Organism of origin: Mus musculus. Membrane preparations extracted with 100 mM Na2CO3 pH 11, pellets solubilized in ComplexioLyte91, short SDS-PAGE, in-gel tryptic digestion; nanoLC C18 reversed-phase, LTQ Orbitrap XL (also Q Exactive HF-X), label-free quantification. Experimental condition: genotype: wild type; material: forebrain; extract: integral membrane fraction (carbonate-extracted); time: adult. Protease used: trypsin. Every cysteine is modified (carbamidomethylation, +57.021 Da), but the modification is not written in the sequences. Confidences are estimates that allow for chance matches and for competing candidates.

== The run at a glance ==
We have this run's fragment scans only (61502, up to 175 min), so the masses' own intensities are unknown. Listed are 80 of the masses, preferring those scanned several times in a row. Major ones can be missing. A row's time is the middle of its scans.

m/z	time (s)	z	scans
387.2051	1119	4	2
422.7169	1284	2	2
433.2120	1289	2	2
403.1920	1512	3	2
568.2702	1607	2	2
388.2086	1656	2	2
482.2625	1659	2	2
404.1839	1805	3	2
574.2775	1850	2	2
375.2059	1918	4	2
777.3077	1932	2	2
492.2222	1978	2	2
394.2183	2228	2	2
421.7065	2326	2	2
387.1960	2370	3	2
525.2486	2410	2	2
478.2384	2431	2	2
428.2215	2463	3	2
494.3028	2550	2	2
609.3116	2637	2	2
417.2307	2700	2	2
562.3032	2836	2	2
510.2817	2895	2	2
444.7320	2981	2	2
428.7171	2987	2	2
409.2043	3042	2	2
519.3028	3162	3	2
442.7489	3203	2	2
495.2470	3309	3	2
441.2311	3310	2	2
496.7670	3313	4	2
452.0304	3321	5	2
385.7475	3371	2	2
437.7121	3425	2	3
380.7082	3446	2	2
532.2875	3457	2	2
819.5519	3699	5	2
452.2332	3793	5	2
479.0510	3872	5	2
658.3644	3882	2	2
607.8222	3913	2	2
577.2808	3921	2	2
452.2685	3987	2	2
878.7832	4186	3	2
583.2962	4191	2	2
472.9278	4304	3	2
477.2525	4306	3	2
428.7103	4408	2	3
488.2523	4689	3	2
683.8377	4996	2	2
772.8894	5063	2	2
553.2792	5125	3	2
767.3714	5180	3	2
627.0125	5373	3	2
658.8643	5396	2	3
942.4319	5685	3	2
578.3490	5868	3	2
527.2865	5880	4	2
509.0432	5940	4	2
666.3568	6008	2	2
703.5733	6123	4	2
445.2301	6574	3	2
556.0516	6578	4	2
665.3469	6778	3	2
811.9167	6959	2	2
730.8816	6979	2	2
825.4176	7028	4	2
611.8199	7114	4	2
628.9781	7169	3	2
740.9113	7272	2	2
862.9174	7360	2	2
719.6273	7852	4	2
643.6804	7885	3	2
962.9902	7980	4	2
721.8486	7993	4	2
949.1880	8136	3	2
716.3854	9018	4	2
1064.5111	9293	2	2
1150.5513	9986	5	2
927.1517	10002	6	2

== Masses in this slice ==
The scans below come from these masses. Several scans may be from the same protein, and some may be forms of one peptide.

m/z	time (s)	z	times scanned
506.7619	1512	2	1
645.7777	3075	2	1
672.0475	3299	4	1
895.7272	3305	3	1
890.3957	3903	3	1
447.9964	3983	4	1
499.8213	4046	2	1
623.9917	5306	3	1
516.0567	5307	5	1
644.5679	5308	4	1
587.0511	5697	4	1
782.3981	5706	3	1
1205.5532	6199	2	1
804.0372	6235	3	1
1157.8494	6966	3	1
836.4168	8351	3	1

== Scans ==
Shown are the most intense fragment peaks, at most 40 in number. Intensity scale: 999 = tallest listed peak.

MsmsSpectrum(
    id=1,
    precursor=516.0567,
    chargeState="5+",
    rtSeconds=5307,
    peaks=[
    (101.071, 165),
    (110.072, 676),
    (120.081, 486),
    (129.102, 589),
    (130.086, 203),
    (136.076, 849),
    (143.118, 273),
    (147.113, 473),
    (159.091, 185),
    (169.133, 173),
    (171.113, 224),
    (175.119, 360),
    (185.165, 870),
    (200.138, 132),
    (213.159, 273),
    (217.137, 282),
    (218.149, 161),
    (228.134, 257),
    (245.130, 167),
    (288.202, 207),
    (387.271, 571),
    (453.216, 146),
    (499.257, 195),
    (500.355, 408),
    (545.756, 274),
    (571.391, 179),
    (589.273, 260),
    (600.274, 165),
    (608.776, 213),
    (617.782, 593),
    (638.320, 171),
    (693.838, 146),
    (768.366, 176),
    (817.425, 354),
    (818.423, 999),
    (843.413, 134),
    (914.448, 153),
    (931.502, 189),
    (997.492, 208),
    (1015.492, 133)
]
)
Rank 1: YSAVHWVATLNVGSGGAHASYYHK via the M+1 peak
Posterior probability: 0.90
Ions assigned: 147.113 = y1, 768.366 = y6, 453.216 = y7^2, 545.756 = y10^2, 589.273 = y11^2, 617.782 = y12^2, 843.413 = b7, 914.448 = b8, 1015.492 = b9, 129.102 = y1-18, 130.086 = y1-17, 608.776 = y12-18^2, 997.492 = b9-18, 110.072 = imm. H, 136.076 = imm. Y, 159.091 = imm. W

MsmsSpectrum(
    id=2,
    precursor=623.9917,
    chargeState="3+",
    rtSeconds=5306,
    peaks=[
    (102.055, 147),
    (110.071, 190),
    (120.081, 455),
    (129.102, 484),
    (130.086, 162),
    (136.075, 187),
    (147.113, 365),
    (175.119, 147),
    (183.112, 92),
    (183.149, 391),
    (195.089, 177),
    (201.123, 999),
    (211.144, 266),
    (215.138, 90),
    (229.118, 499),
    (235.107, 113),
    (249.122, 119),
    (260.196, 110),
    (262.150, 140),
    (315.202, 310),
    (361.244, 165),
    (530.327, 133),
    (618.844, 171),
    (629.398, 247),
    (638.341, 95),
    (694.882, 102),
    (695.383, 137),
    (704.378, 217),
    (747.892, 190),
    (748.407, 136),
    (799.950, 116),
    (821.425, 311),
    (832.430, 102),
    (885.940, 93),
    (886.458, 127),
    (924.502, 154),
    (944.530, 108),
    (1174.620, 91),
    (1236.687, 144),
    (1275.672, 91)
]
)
Rank 1: VEFSGNPSKYDVSVTLK
Posterior probability: 0.99
Ions assigned: 147.113 = y1, 260.196 = y2, 361.244 = y3, 924.502 = y8, 1236.687 = y11, 618.844 = y11^2, 704.378 = y13^2, 747.892 = y14^2, 821.425 = y15^2, 885.940 = y16^2, 229.118 = b2, 129.102 = y1-18, 130.086 = y1-17, 201.123 = a2, 215.138 = int. TL, 235.107 = int. FS, 102.055 = imm. E, 120.081 = imm. F, 136.075 = imm. Y
Apparently also in the isolation window: GDVPILTTEDSIVSKPAK, 3+, precursor 624.01. Ions: 315.202 = y3, 530.327 = y5, 629.398 = y6, 1275.672 = y12

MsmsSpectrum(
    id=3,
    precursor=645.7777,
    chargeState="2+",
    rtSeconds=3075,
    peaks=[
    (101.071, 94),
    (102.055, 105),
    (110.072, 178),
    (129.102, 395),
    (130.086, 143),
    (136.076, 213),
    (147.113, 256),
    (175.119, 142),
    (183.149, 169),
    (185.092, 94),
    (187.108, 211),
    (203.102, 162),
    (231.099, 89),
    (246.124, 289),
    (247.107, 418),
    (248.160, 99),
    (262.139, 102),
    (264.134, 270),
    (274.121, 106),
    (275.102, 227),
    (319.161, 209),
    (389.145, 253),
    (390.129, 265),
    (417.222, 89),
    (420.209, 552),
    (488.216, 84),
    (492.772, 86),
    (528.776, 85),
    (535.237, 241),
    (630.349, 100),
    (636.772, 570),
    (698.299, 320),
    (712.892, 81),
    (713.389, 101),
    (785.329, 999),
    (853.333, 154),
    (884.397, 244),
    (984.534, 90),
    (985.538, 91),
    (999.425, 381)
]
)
Rank 1: QYDVSYDTGDK
Posterior probability: 0.99
Ions assigned: 147.113 = y1, 262.139 = y2, 319.161 = y3, 420.209 = y4, 535.237 = y5, 698.299 = y6, 785.329 = y7, 884.397 = y8, 999.425 = y9, 129.102 = y1-18, 130.086 = y1-17, 274.121 = b2-18, 275.102 = b2-17, 389.145 = b3-18, 390.129 = b3-17, 488.216 = b4-18, 853.333 = b7-18, 101.071 = a1, 264.134 = a2, 636.772 = prec-18^2, 187.108 = int. VS, 136.076 = imm. Y

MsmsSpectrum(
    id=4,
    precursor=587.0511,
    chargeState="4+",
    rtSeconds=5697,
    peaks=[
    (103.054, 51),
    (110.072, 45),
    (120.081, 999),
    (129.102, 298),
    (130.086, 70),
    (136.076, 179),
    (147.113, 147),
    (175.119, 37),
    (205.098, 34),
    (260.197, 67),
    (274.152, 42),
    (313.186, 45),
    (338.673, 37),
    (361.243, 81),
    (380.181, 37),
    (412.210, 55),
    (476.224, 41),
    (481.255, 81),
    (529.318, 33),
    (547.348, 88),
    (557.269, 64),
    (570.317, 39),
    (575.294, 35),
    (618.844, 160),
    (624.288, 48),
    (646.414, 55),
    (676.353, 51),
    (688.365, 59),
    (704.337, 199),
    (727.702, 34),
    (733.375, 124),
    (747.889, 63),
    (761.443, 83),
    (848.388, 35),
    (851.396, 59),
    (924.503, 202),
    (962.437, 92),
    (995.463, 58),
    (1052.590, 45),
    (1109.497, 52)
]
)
Relative to scan 2, this peptide measures about 475.22 Da heavier. Shared peaks include scan 2's y1, y2, y3, y8, y11^2 and y14^2. Moved by the same mass: scan 2's b2 to 704.337 (b6 here).
Rank 1: FGDRVEFSGNPSKYDVSVTLK
Posterior probability: 0.99
Ions assigned: 147.113 = y1, 260.197 = y2, 361.243 = y3, 547.348 = y5, 646.414 = y6, 761.443 = y7, 924.503 = y8, 1052.590 = y9, 570.317 = y10^2, 618.844 = y11^2, 747.889 = y14^2, 733.375 = y20^3, 205.098 = b2, 476.224 = b4, 575.294 = b5, 704.337 = b6, 851.396 = b7, 995.463 = b9, 1109.497 = b10, 129.102 = y1-18, 130.086 = y1-17, 313.186 = int. PSK, 120.081 = imm. F, 136.076 = imm. Y

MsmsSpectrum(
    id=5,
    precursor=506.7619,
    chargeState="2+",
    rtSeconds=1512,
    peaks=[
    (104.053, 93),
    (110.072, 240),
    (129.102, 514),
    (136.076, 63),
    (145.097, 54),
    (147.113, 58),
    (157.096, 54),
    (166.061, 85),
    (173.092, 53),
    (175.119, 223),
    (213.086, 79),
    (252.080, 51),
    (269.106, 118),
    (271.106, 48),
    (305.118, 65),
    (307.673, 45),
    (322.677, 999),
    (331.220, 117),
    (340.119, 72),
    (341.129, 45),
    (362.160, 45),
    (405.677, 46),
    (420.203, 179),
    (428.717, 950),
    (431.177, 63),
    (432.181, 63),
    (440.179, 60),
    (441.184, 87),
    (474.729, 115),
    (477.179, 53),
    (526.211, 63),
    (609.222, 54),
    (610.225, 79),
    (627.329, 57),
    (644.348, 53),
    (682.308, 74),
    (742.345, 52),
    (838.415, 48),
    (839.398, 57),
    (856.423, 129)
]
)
Rank 1: GVPDSPERR
Posterior probability: 0.99
Ions assigned: 175.119 = y1, 331.220 = y2, 644.348 = y5, 322.677 = y5^2, 856.423 = y7, 428.717 = y7^2, 157.096 = b2, 682.308 = b7, 742.345 = y6-17, 839.398 = y7-17, 420.203 = y7-17^2, 129.102 = a2, 213.086 = int. PD, 526.211 = int. PDSPE

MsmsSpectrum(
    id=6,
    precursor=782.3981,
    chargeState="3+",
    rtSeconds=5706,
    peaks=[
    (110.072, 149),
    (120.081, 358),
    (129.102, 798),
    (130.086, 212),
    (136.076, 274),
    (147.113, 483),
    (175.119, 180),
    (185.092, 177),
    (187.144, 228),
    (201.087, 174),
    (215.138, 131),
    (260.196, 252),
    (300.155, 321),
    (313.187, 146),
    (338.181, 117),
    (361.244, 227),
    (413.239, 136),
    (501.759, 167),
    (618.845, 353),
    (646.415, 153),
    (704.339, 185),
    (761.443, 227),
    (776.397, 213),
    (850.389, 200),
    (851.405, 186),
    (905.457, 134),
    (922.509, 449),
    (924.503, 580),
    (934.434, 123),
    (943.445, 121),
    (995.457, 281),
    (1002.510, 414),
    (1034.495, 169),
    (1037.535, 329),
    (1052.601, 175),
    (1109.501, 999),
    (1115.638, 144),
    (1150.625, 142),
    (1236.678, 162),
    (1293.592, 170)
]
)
Same neutral mass as scan 4, in a different charge state and at about the same time. Recurring here: that scan's y1, y2, y3, y6, y7, y8, y9 and y11^2.
Rank 1: FGDRVEFSGNPSKYDVSVTLK
Posterior probability: 0.99
Ions assigned: 147.113 = y1, 260.196 = y2, 361.244 = y3, 646.415 = y6, 761.443 = y7, 924.503 = y8, 1052.601 = y9, 1236.678 = y11, 618.845 = y11^2, 704.339 = b6, 851.405 = b7, 995.457 = b9, 1109.501 = b10, 1293.592 = b12, 850.389 = b15^2, 943.445 = b17^2, 129.102 = y1-18, 130.086 = y1-17, 934.434 = b17-18^2, 1034.495 = b19-18^2, 776.397 = prec-18^3, 185.092 = int. PS, 187.144 = int. TL-28, 215.138 = int. TL, 313.187 = int. PSK, 120.081 = imm. F, 136.076 = imm. Y

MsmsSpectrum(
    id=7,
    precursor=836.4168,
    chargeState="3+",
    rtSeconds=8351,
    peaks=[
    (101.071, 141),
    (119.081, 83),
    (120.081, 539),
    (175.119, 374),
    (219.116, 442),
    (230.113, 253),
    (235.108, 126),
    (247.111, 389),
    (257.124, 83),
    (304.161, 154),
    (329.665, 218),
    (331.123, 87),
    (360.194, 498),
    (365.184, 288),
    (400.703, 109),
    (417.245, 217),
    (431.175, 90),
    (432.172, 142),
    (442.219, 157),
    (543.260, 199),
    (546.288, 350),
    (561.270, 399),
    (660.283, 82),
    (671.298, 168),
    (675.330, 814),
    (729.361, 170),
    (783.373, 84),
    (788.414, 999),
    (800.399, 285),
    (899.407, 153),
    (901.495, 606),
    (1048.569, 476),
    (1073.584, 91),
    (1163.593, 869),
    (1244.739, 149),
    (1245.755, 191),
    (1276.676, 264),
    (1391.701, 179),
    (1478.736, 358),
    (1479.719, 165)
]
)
Rank 1: M[+15.9949]VISNPAATQSDIDFLIEEIER
Posterior probability: 0.99
Ions assigned: 175.119 = y1, 304.161 = y2, 417.245 = y3, 546.288 = y4, 675.330 = y5, 788.414 = y6, 901.495 = y7, 1048.569 = y8, 1163.593 = y9, 1276.676 = y10, 1391.701 = y11, 1478.736 = y12, 247.111 = b2, 360.194 = b3, 561.270 = b5, 729.361 = b7, 800.399 = b8, 543.260 = b5-18, 783.373 = b8-17, 219.116 = a2, 230.113 = int. TQ, 331.123 = int. QSD, 431.175 = int. SDID, 432.172 = int. TQSD, 101.071 = imm. Q, 120.081 = imm. F

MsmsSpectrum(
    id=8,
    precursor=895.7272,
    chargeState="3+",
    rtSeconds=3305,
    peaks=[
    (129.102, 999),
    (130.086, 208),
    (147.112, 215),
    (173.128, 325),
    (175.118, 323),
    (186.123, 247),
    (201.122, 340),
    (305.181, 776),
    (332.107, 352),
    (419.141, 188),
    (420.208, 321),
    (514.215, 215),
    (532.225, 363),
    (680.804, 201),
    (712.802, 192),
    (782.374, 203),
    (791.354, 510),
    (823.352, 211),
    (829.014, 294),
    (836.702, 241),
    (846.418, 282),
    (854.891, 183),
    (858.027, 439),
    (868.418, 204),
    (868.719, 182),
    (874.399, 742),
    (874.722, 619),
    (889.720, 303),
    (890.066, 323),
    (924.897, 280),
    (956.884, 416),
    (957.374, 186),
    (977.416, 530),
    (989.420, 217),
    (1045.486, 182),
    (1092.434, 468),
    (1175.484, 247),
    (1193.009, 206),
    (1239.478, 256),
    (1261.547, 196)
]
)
Rank 1: LSTDDLKTEEEGKM[+15.9949]DGEGNAEDGTK
Posterior probability: 0.90
Ions assigned: 147.112 = y1, 305.181 = y3, 420.208 = y4, 791.354 = y8, 977.416 = y10, 1092.434 = y11, 1239.478 = y12, 712.802 = y14^2, 956.884 = y18^2, 858.027 = y24^3, 201.122 = b2, 532.225 = b5, 854.891 = b15^2, 129.102 = y1-18, 130.086 = y1-17, 1175.484 = y12-64, 680.804 = y14-64^2, 514.215 = b5-18, 874.399 = b16-18^2, 173.128 = a2, 889.720 = prec-18^3, 186.123 = int. GK, 332.107 = int. TDD, 419.141 = int. STDD

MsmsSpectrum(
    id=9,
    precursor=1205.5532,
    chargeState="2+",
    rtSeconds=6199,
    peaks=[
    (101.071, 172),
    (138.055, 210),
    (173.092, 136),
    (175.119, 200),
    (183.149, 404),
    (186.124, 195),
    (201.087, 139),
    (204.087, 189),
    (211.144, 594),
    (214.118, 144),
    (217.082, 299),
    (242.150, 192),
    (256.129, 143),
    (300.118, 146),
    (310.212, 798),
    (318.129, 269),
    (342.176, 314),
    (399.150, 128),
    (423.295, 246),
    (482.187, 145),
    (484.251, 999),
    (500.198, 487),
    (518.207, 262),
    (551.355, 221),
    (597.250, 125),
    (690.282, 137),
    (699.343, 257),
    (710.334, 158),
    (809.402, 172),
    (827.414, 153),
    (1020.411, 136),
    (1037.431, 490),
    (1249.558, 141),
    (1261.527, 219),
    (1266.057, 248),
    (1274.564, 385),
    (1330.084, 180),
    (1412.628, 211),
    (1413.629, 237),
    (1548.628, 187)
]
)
Rank 1: NVQLEDEGIYNCYITNPPDR
Posterior probability: 0.90
Ions assigned: 175.119 = y1, 484.251 = y4, 1249.558 = y10, 1412.628 = y11, 214.118 = b2, 342.176 = b3, 186.124 = a2, 101.071 = imm. Q, 1413.629 = y11 M+1
Apparently also in the isolation window: EATDTPIVIQPASATETTQLTADSHPSYHTDGFN, 3+, precursor 1205.90. Ions: 201.087 = b2, 518.207 = b5, 690.282 = y6, 827.414 = b8, 1037.431 = y9, 1261.527 = y11, 1548.628 = y14

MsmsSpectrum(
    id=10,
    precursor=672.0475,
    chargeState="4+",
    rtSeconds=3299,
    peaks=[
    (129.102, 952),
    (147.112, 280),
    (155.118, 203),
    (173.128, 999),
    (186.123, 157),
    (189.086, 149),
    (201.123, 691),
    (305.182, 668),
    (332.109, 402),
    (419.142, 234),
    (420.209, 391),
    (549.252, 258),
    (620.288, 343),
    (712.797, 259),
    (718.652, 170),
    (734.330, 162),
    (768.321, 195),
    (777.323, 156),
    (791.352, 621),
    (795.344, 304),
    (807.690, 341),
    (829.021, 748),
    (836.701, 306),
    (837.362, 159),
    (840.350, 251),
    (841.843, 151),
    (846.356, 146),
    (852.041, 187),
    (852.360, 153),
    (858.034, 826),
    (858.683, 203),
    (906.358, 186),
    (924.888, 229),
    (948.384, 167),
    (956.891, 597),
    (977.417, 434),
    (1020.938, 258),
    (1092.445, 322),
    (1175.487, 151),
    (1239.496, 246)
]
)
The same neutral mass as scan 8, at another charge and at about the same time. Shared peaks include scan 8's y3, y4, y8, y10, y11, y14^2, y18^2 and y24^3.
Rank 1: LSTDDLKTEEEGKM[+15.9949]DGEGNAEDGTK
Posterior probability: 0.99
Ions assigned: 147.112 = y1, 305.182 = y3, 420.209 = y4, 549.252 = y5, 620.288 = y6, 734.330 = y7, 791.352 = y8, 977.417 = y10, 1092.445 = y11, 712.797 = y14^2, 777.323 = y15^2, 841.843 = y16^2, 906.358 = y17^2, 956.891 = y18^2, 1020.938 = y19^2, 718.652 = y20^3, 795.344 = y22^3, 829.021 = y23^3, 858.034 = y24^3, 201.123 = b2, 129.102 = y1-18, 1175.487 = y12-64, 768.321 = y15-18^2, 924.888 = y18-64^2, 948.384 = y18-17^2, 173.128 = a2, 186.123 = int. GK, 189.086 = int. ST, 332.109 = int. TDD, 419.142 = int. STDD

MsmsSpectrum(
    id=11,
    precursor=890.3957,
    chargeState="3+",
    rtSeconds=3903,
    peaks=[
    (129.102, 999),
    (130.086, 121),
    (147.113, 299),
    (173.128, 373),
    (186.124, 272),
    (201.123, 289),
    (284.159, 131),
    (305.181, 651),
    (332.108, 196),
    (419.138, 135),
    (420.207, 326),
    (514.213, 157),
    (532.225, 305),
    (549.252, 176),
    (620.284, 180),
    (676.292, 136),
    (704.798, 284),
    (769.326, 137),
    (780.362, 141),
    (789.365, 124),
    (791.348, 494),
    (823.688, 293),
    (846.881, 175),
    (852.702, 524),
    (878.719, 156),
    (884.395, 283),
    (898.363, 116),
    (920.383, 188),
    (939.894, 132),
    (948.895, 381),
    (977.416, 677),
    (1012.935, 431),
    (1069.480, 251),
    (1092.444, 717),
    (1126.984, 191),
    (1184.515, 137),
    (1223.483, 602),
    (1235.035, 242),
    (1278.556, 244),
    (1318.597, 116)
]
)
Relative to scan 8, this peptide measures about 15.99 Da lighter. The peaks in common include scan 8's b2, b5, y1, y3, y4, y8, y10 and y11. Shifted by that mass, divided by the ion's charge: that scan's b15^2 to 846.881, y12 to 1223.483, y14^2 to 704.798, y18^2 to 948.895, y24^3 to 852.702.
Rank 1: LSTDDLKTEEEGKMDGEGNAEDGTK
Posterior probability: 0.99
Ions assigned: 147.113 = y1, 305.181 = y3, 420.207 = y4, 549.252 = y5, 620.284 = y6, 791.348 = y8, 920.383 = y9, 977.416 = y10, 1092.444 = y11, 1223.483 = y12, 676.292 = y13^2, 704.798 = y14^2, 769.326 = y15^2, 898.363 = y17^2, 948.895 = y18^2, 1012.935 = y19^2, 1069.480 = y20^2, 1126.984 = y21^2, 1184.515 = y22^2, 1235.035 = y23^2, 823.688 = y23^3, 1278.556 = y24^2, 852.702 = y24^3, 201.123 = b2, 532.225 = b5, 1318.597 = b12, 789.365 = b14^2, 846.881 = b15^2, 129.102 = y1-18, 130.086 = y1-17, 939.894 = y18-18^2, 284.159 = b3-18, 514.213 = b5-18, 780.362 = b14-18^2, 173.128 = a2, 884.395 = prec-18^3, 186.124 = int. GK, 332.108 = int. TDD, 419.138 = int. STDD

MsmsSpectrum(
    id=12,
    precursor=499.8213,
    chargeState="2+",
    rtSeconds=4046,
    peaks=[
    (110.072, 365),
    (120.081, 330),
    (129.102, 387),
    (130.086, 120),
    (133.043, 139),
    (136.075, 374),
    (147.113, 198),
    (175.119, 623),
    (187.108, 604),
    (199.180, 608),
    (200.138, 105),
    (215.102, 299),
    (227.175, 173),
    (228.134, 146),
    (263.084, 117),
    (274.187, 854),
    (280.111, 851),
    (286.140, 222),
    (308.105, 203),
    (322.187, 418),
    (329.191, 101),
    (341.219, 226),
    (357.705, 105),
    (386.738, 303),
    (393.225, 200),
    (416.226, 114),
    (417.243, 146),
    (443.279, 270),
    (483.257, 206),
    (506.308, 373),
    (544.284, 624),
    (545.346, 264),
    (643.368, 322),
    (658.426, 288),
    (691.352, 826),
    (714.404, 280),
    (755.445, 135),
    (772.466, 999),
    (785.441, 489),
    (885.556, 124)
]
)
Rank 1: IINLKLER
Posterior probability: 0.99
Ions assigned: 175.119 = y1, 417.243 = y3, 545.346 = y4, 658.426 = y5, 772.466 = y6, 386.738 = y6^2, 885.556 = y7, 443.279 = y7^2, 227.175 = b2, 341.219 = b3, 755.445 = y6-17, 199.180 = a2
Apparently also in the isolation window: DVAAHFLAR, 2+, precursor 500.27. Ions: 215.102 = b2, 286.140 = b3, 506.308 = y4, 643.368 = y5, 714.404 = y6, 785.441 = y7

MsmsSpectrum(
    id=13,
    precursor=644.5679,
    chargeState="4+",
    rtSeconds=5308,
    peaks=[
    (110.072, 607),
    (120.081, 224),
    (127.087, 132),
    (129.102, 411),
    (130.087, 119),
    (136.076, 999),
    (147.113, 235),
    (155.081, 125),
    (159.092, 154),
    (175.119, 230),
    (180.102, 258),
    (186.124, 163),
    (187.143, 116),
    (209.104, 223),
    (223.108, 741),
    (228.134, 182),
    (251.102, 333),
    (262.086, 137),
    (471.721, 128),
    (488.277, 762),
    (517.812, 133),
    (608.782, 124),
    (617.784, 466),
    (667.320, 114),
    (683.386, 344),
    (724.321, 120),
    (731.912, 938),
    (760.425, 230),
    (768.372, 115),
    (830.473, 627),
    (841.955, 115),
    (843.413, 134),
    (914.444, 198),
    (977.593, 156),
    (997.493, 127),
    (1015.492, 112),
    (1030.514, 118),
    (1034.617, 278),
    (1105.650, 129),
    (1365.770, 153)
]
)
Rank 1: YSAVHWVATLNVGSGGAHASYYHK
Posterior probability: 0.90
Ions assigned: 147.113 = y1, 768.372 = y6, 617.784 = y12^2, 667.320 = y13^2, 251.102 = b2, 843.413 = b7, 914.444 = b8, 1015.492 = b9, 129.102 = y1-18, 130.087 = y1-17, 608.782 = y12-18^2, 997.493 = b9-18, 223.108 = a2, 209.104 = int. AH, 228.134 = int. LN, 110.072 = imm. H, 136.076 = imm. Y, 159.092 = imm. W

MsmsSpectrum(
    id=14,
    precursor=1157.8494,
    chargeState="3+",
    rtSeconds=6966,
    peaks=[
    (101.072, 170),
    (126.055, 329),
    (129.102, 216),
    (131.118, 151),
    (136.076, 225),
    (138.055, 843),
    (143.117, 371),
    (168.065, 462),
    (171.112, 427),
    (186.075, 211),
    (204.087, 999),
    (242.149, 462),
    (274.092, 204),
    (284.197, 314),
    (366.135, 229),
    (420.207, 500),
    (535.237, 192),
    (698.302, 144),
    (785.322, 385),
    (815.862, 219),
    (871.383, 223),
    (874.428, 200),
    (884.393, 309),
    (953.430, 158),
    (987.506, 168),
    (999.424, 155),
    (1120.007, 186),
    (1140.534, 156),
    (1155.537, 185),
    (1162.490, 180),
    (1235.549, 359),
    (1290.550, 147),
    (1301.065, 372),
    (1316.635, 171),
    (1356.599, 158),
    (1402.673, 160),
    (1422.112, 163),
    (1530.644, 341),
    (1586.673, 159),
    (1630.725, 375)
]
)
Compared with scan 3, this peptide measures about 2180.99 Da heavier. Shared peaks include that scan's y4, y5, y6, y7, y8 and y9.
Rank 1: GILQGCNQMCAGYLFQPDKQYDVSYDTGDK
Posterior probability: 0.99
Ions assigned: 420.207 = y4, 535.237 = y5, 698.302 = y6, 785.322 = y7, 884.393 = y8, 999.424 = y9, 1630.725 = y14, 815.862 = y14^2, 953.430 = y16^2, 1120.007 = y19^2, 1235.549 = y21^2, 1301.065 = y22^2, 1422.112 = y24^2, 1530.644 = y26^2, 171.112 = b2, 284.197 = b3, 1162.490 = b10, 1290.550 = b12, 1155.537 = b20^2, 129.102 = y1-18, 871.383 = y15-17^2, 1356.599 = y23-17^2, 143.117 = a2, 242.149 = int. LQ, 101.072 = imm. Q, 136.076 = imm. Y

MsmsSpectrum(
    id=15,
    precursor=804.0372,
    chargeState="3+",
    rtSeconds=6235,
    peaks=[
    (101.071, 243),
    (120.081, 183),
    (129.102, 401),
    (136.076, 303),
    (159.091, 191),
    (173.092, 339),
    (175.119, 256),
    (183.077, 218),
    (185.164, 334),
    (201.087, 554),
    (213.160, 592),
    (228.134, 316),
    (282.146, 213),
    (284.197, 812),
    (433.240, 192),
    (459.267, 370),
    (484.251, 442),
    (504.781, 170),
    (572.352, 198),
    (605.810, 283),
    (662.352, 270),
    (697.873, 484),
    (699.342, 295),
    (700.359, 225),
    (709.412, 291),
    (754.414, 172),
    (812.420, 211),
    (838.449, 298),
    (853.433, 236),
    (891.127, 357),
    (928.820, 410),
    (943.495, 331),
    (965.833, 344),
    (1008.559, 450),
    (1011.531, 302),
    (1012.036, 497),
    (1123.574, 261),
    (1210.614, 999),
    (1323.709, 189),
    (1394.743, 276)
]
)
Rank 1: NVQLEDEGIYNCYITNPPDR
Posterior probability: 0.60
Ions assigned: 175.119 = y1, 484.251 = y4, 812.420 = y7, 699.342 = b6, 101.071 = imm. Q, 136.076 = imm. Y
Apparently also in the isolation window: VLAISDGIEHIGNLR, 2+, precursor 803.95. Ions: 213.160 = b2, 284.197 = b3, 459.267 = y4, 572.352 = y5, 709.412 = y6, 838.449 = y7, 1008.559 = y9, 1210.614 = y11, 1323.709 = y12, 1394.743 = y13

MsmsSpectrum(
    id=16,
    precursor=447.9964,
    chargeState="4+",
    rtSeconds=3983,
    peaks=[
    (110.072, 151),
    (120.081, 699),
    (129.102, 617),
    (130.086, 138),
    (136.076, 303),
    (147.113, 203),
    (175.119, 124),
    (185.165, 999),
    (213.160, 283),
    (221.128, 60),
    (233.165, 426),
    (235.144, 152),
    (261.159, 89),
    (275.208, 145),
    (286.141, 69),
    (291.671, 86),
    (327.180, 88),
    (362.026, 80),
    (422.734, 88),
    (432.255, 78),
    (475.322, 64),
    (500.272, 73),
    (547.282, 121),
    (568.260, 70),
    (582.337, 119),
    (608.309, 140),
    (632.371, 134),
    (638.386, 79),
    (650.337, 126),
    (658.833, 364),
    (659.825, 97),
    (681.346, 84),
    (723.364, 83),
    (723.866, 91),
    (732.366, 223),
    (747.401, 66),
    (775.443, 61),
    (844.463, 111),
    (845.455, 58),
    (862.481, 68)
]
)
Rank 1: LVLFTSEHSHYSIKK
Posterior probability: 0.99
Ions assigned: 147.113 = y1, 275.208 = y2, 475.322 = y4, 638.386 = y5, 775.443 = y6, 862.481 = y7, 500.272 = y8^2, 608.309 = y10^2, 658.833 = y11^2, 732.366 = y12^2, 213.160 = b2, 129.102 = y1-18, 130.086 = y1-17, 844.463 = y7-18, 845.455 = y7-17, 422.734 = y7-18^2, 723.364 = y12-18^2, 185.165 = a2, 233.165 = int. LF-28, 261.159 = int. LF, 110.072 = imm. H, 120.081 = imm. F, 136.076 = imm. Y, 723.866 = y12-18^2 M+1

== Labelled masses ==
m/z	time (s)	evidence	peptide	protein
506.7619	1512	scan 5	GVPDSPERR	Gad1
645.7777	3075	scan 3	QYDVSYDTGDK	Gad1
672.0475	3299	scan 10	LSTDDLKTEEEGKM[+15.9949]DGEGNAEDGTK	Scn2b
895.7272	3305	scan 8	LSTDDLKTEEEGKM[+15.9949]DGEGNAEDGTK	Scn2b
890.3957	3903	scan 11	LSTDDLKTEEEGKMDGEGNAEDGTK	Scn2b
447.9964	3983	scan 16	LVLFTSEHSHYSIKK	Gad1
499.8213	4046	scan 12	IINLKLER	Scn2b
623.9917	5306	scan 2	VEFSGNPSKYDVSVTLK	Scn2b
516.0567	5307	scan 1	YSAVHWVATLNVGSGGAHASYYHK via the M+1 peak	Tomm40l
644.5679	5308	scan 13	YSAVHWVATLNVGSGGAHASYYHK	Tomm40l
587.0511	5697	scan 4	FGDRVEFSGNPSKYDVSVTLK	Scn2b
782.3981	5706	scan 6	FGDRVEFSGNPSKYDVSVTLK	Scn2b
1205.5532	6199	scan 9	NVQLEDEGIYNCYITNPPDR	Scn2b
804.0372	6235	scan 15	NVQLEDEGIYNCYITNPPDR (uncertain)	Scn2b, if the peptide is right
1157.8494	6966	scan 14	GILQGCNQMCAGYLFQPDKQYDVSYDTGDK	Gad1
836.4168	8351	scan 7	M[+15.9949]VISNPAATQSDIDFLIEEIER	Gad1

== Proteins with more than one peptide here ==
- Scans 2, 4, 6, 8, 9, 10, 11 and 12: 5 peptides of Sodium channel regulatory subunit beta-2 (Scn2b, Q56A07). These scans cover residues 87-135 and 191-215 of its 215 residues. Scan 15 may belong here too.
- Scans 3, 5, 7, 14 and 16: 5 peptides of Glutamate decarboxylase 1 (Gad1, P48318). These scans cover residues 281-295, 421-450, 523-531 and 567-588 of its 593 residues.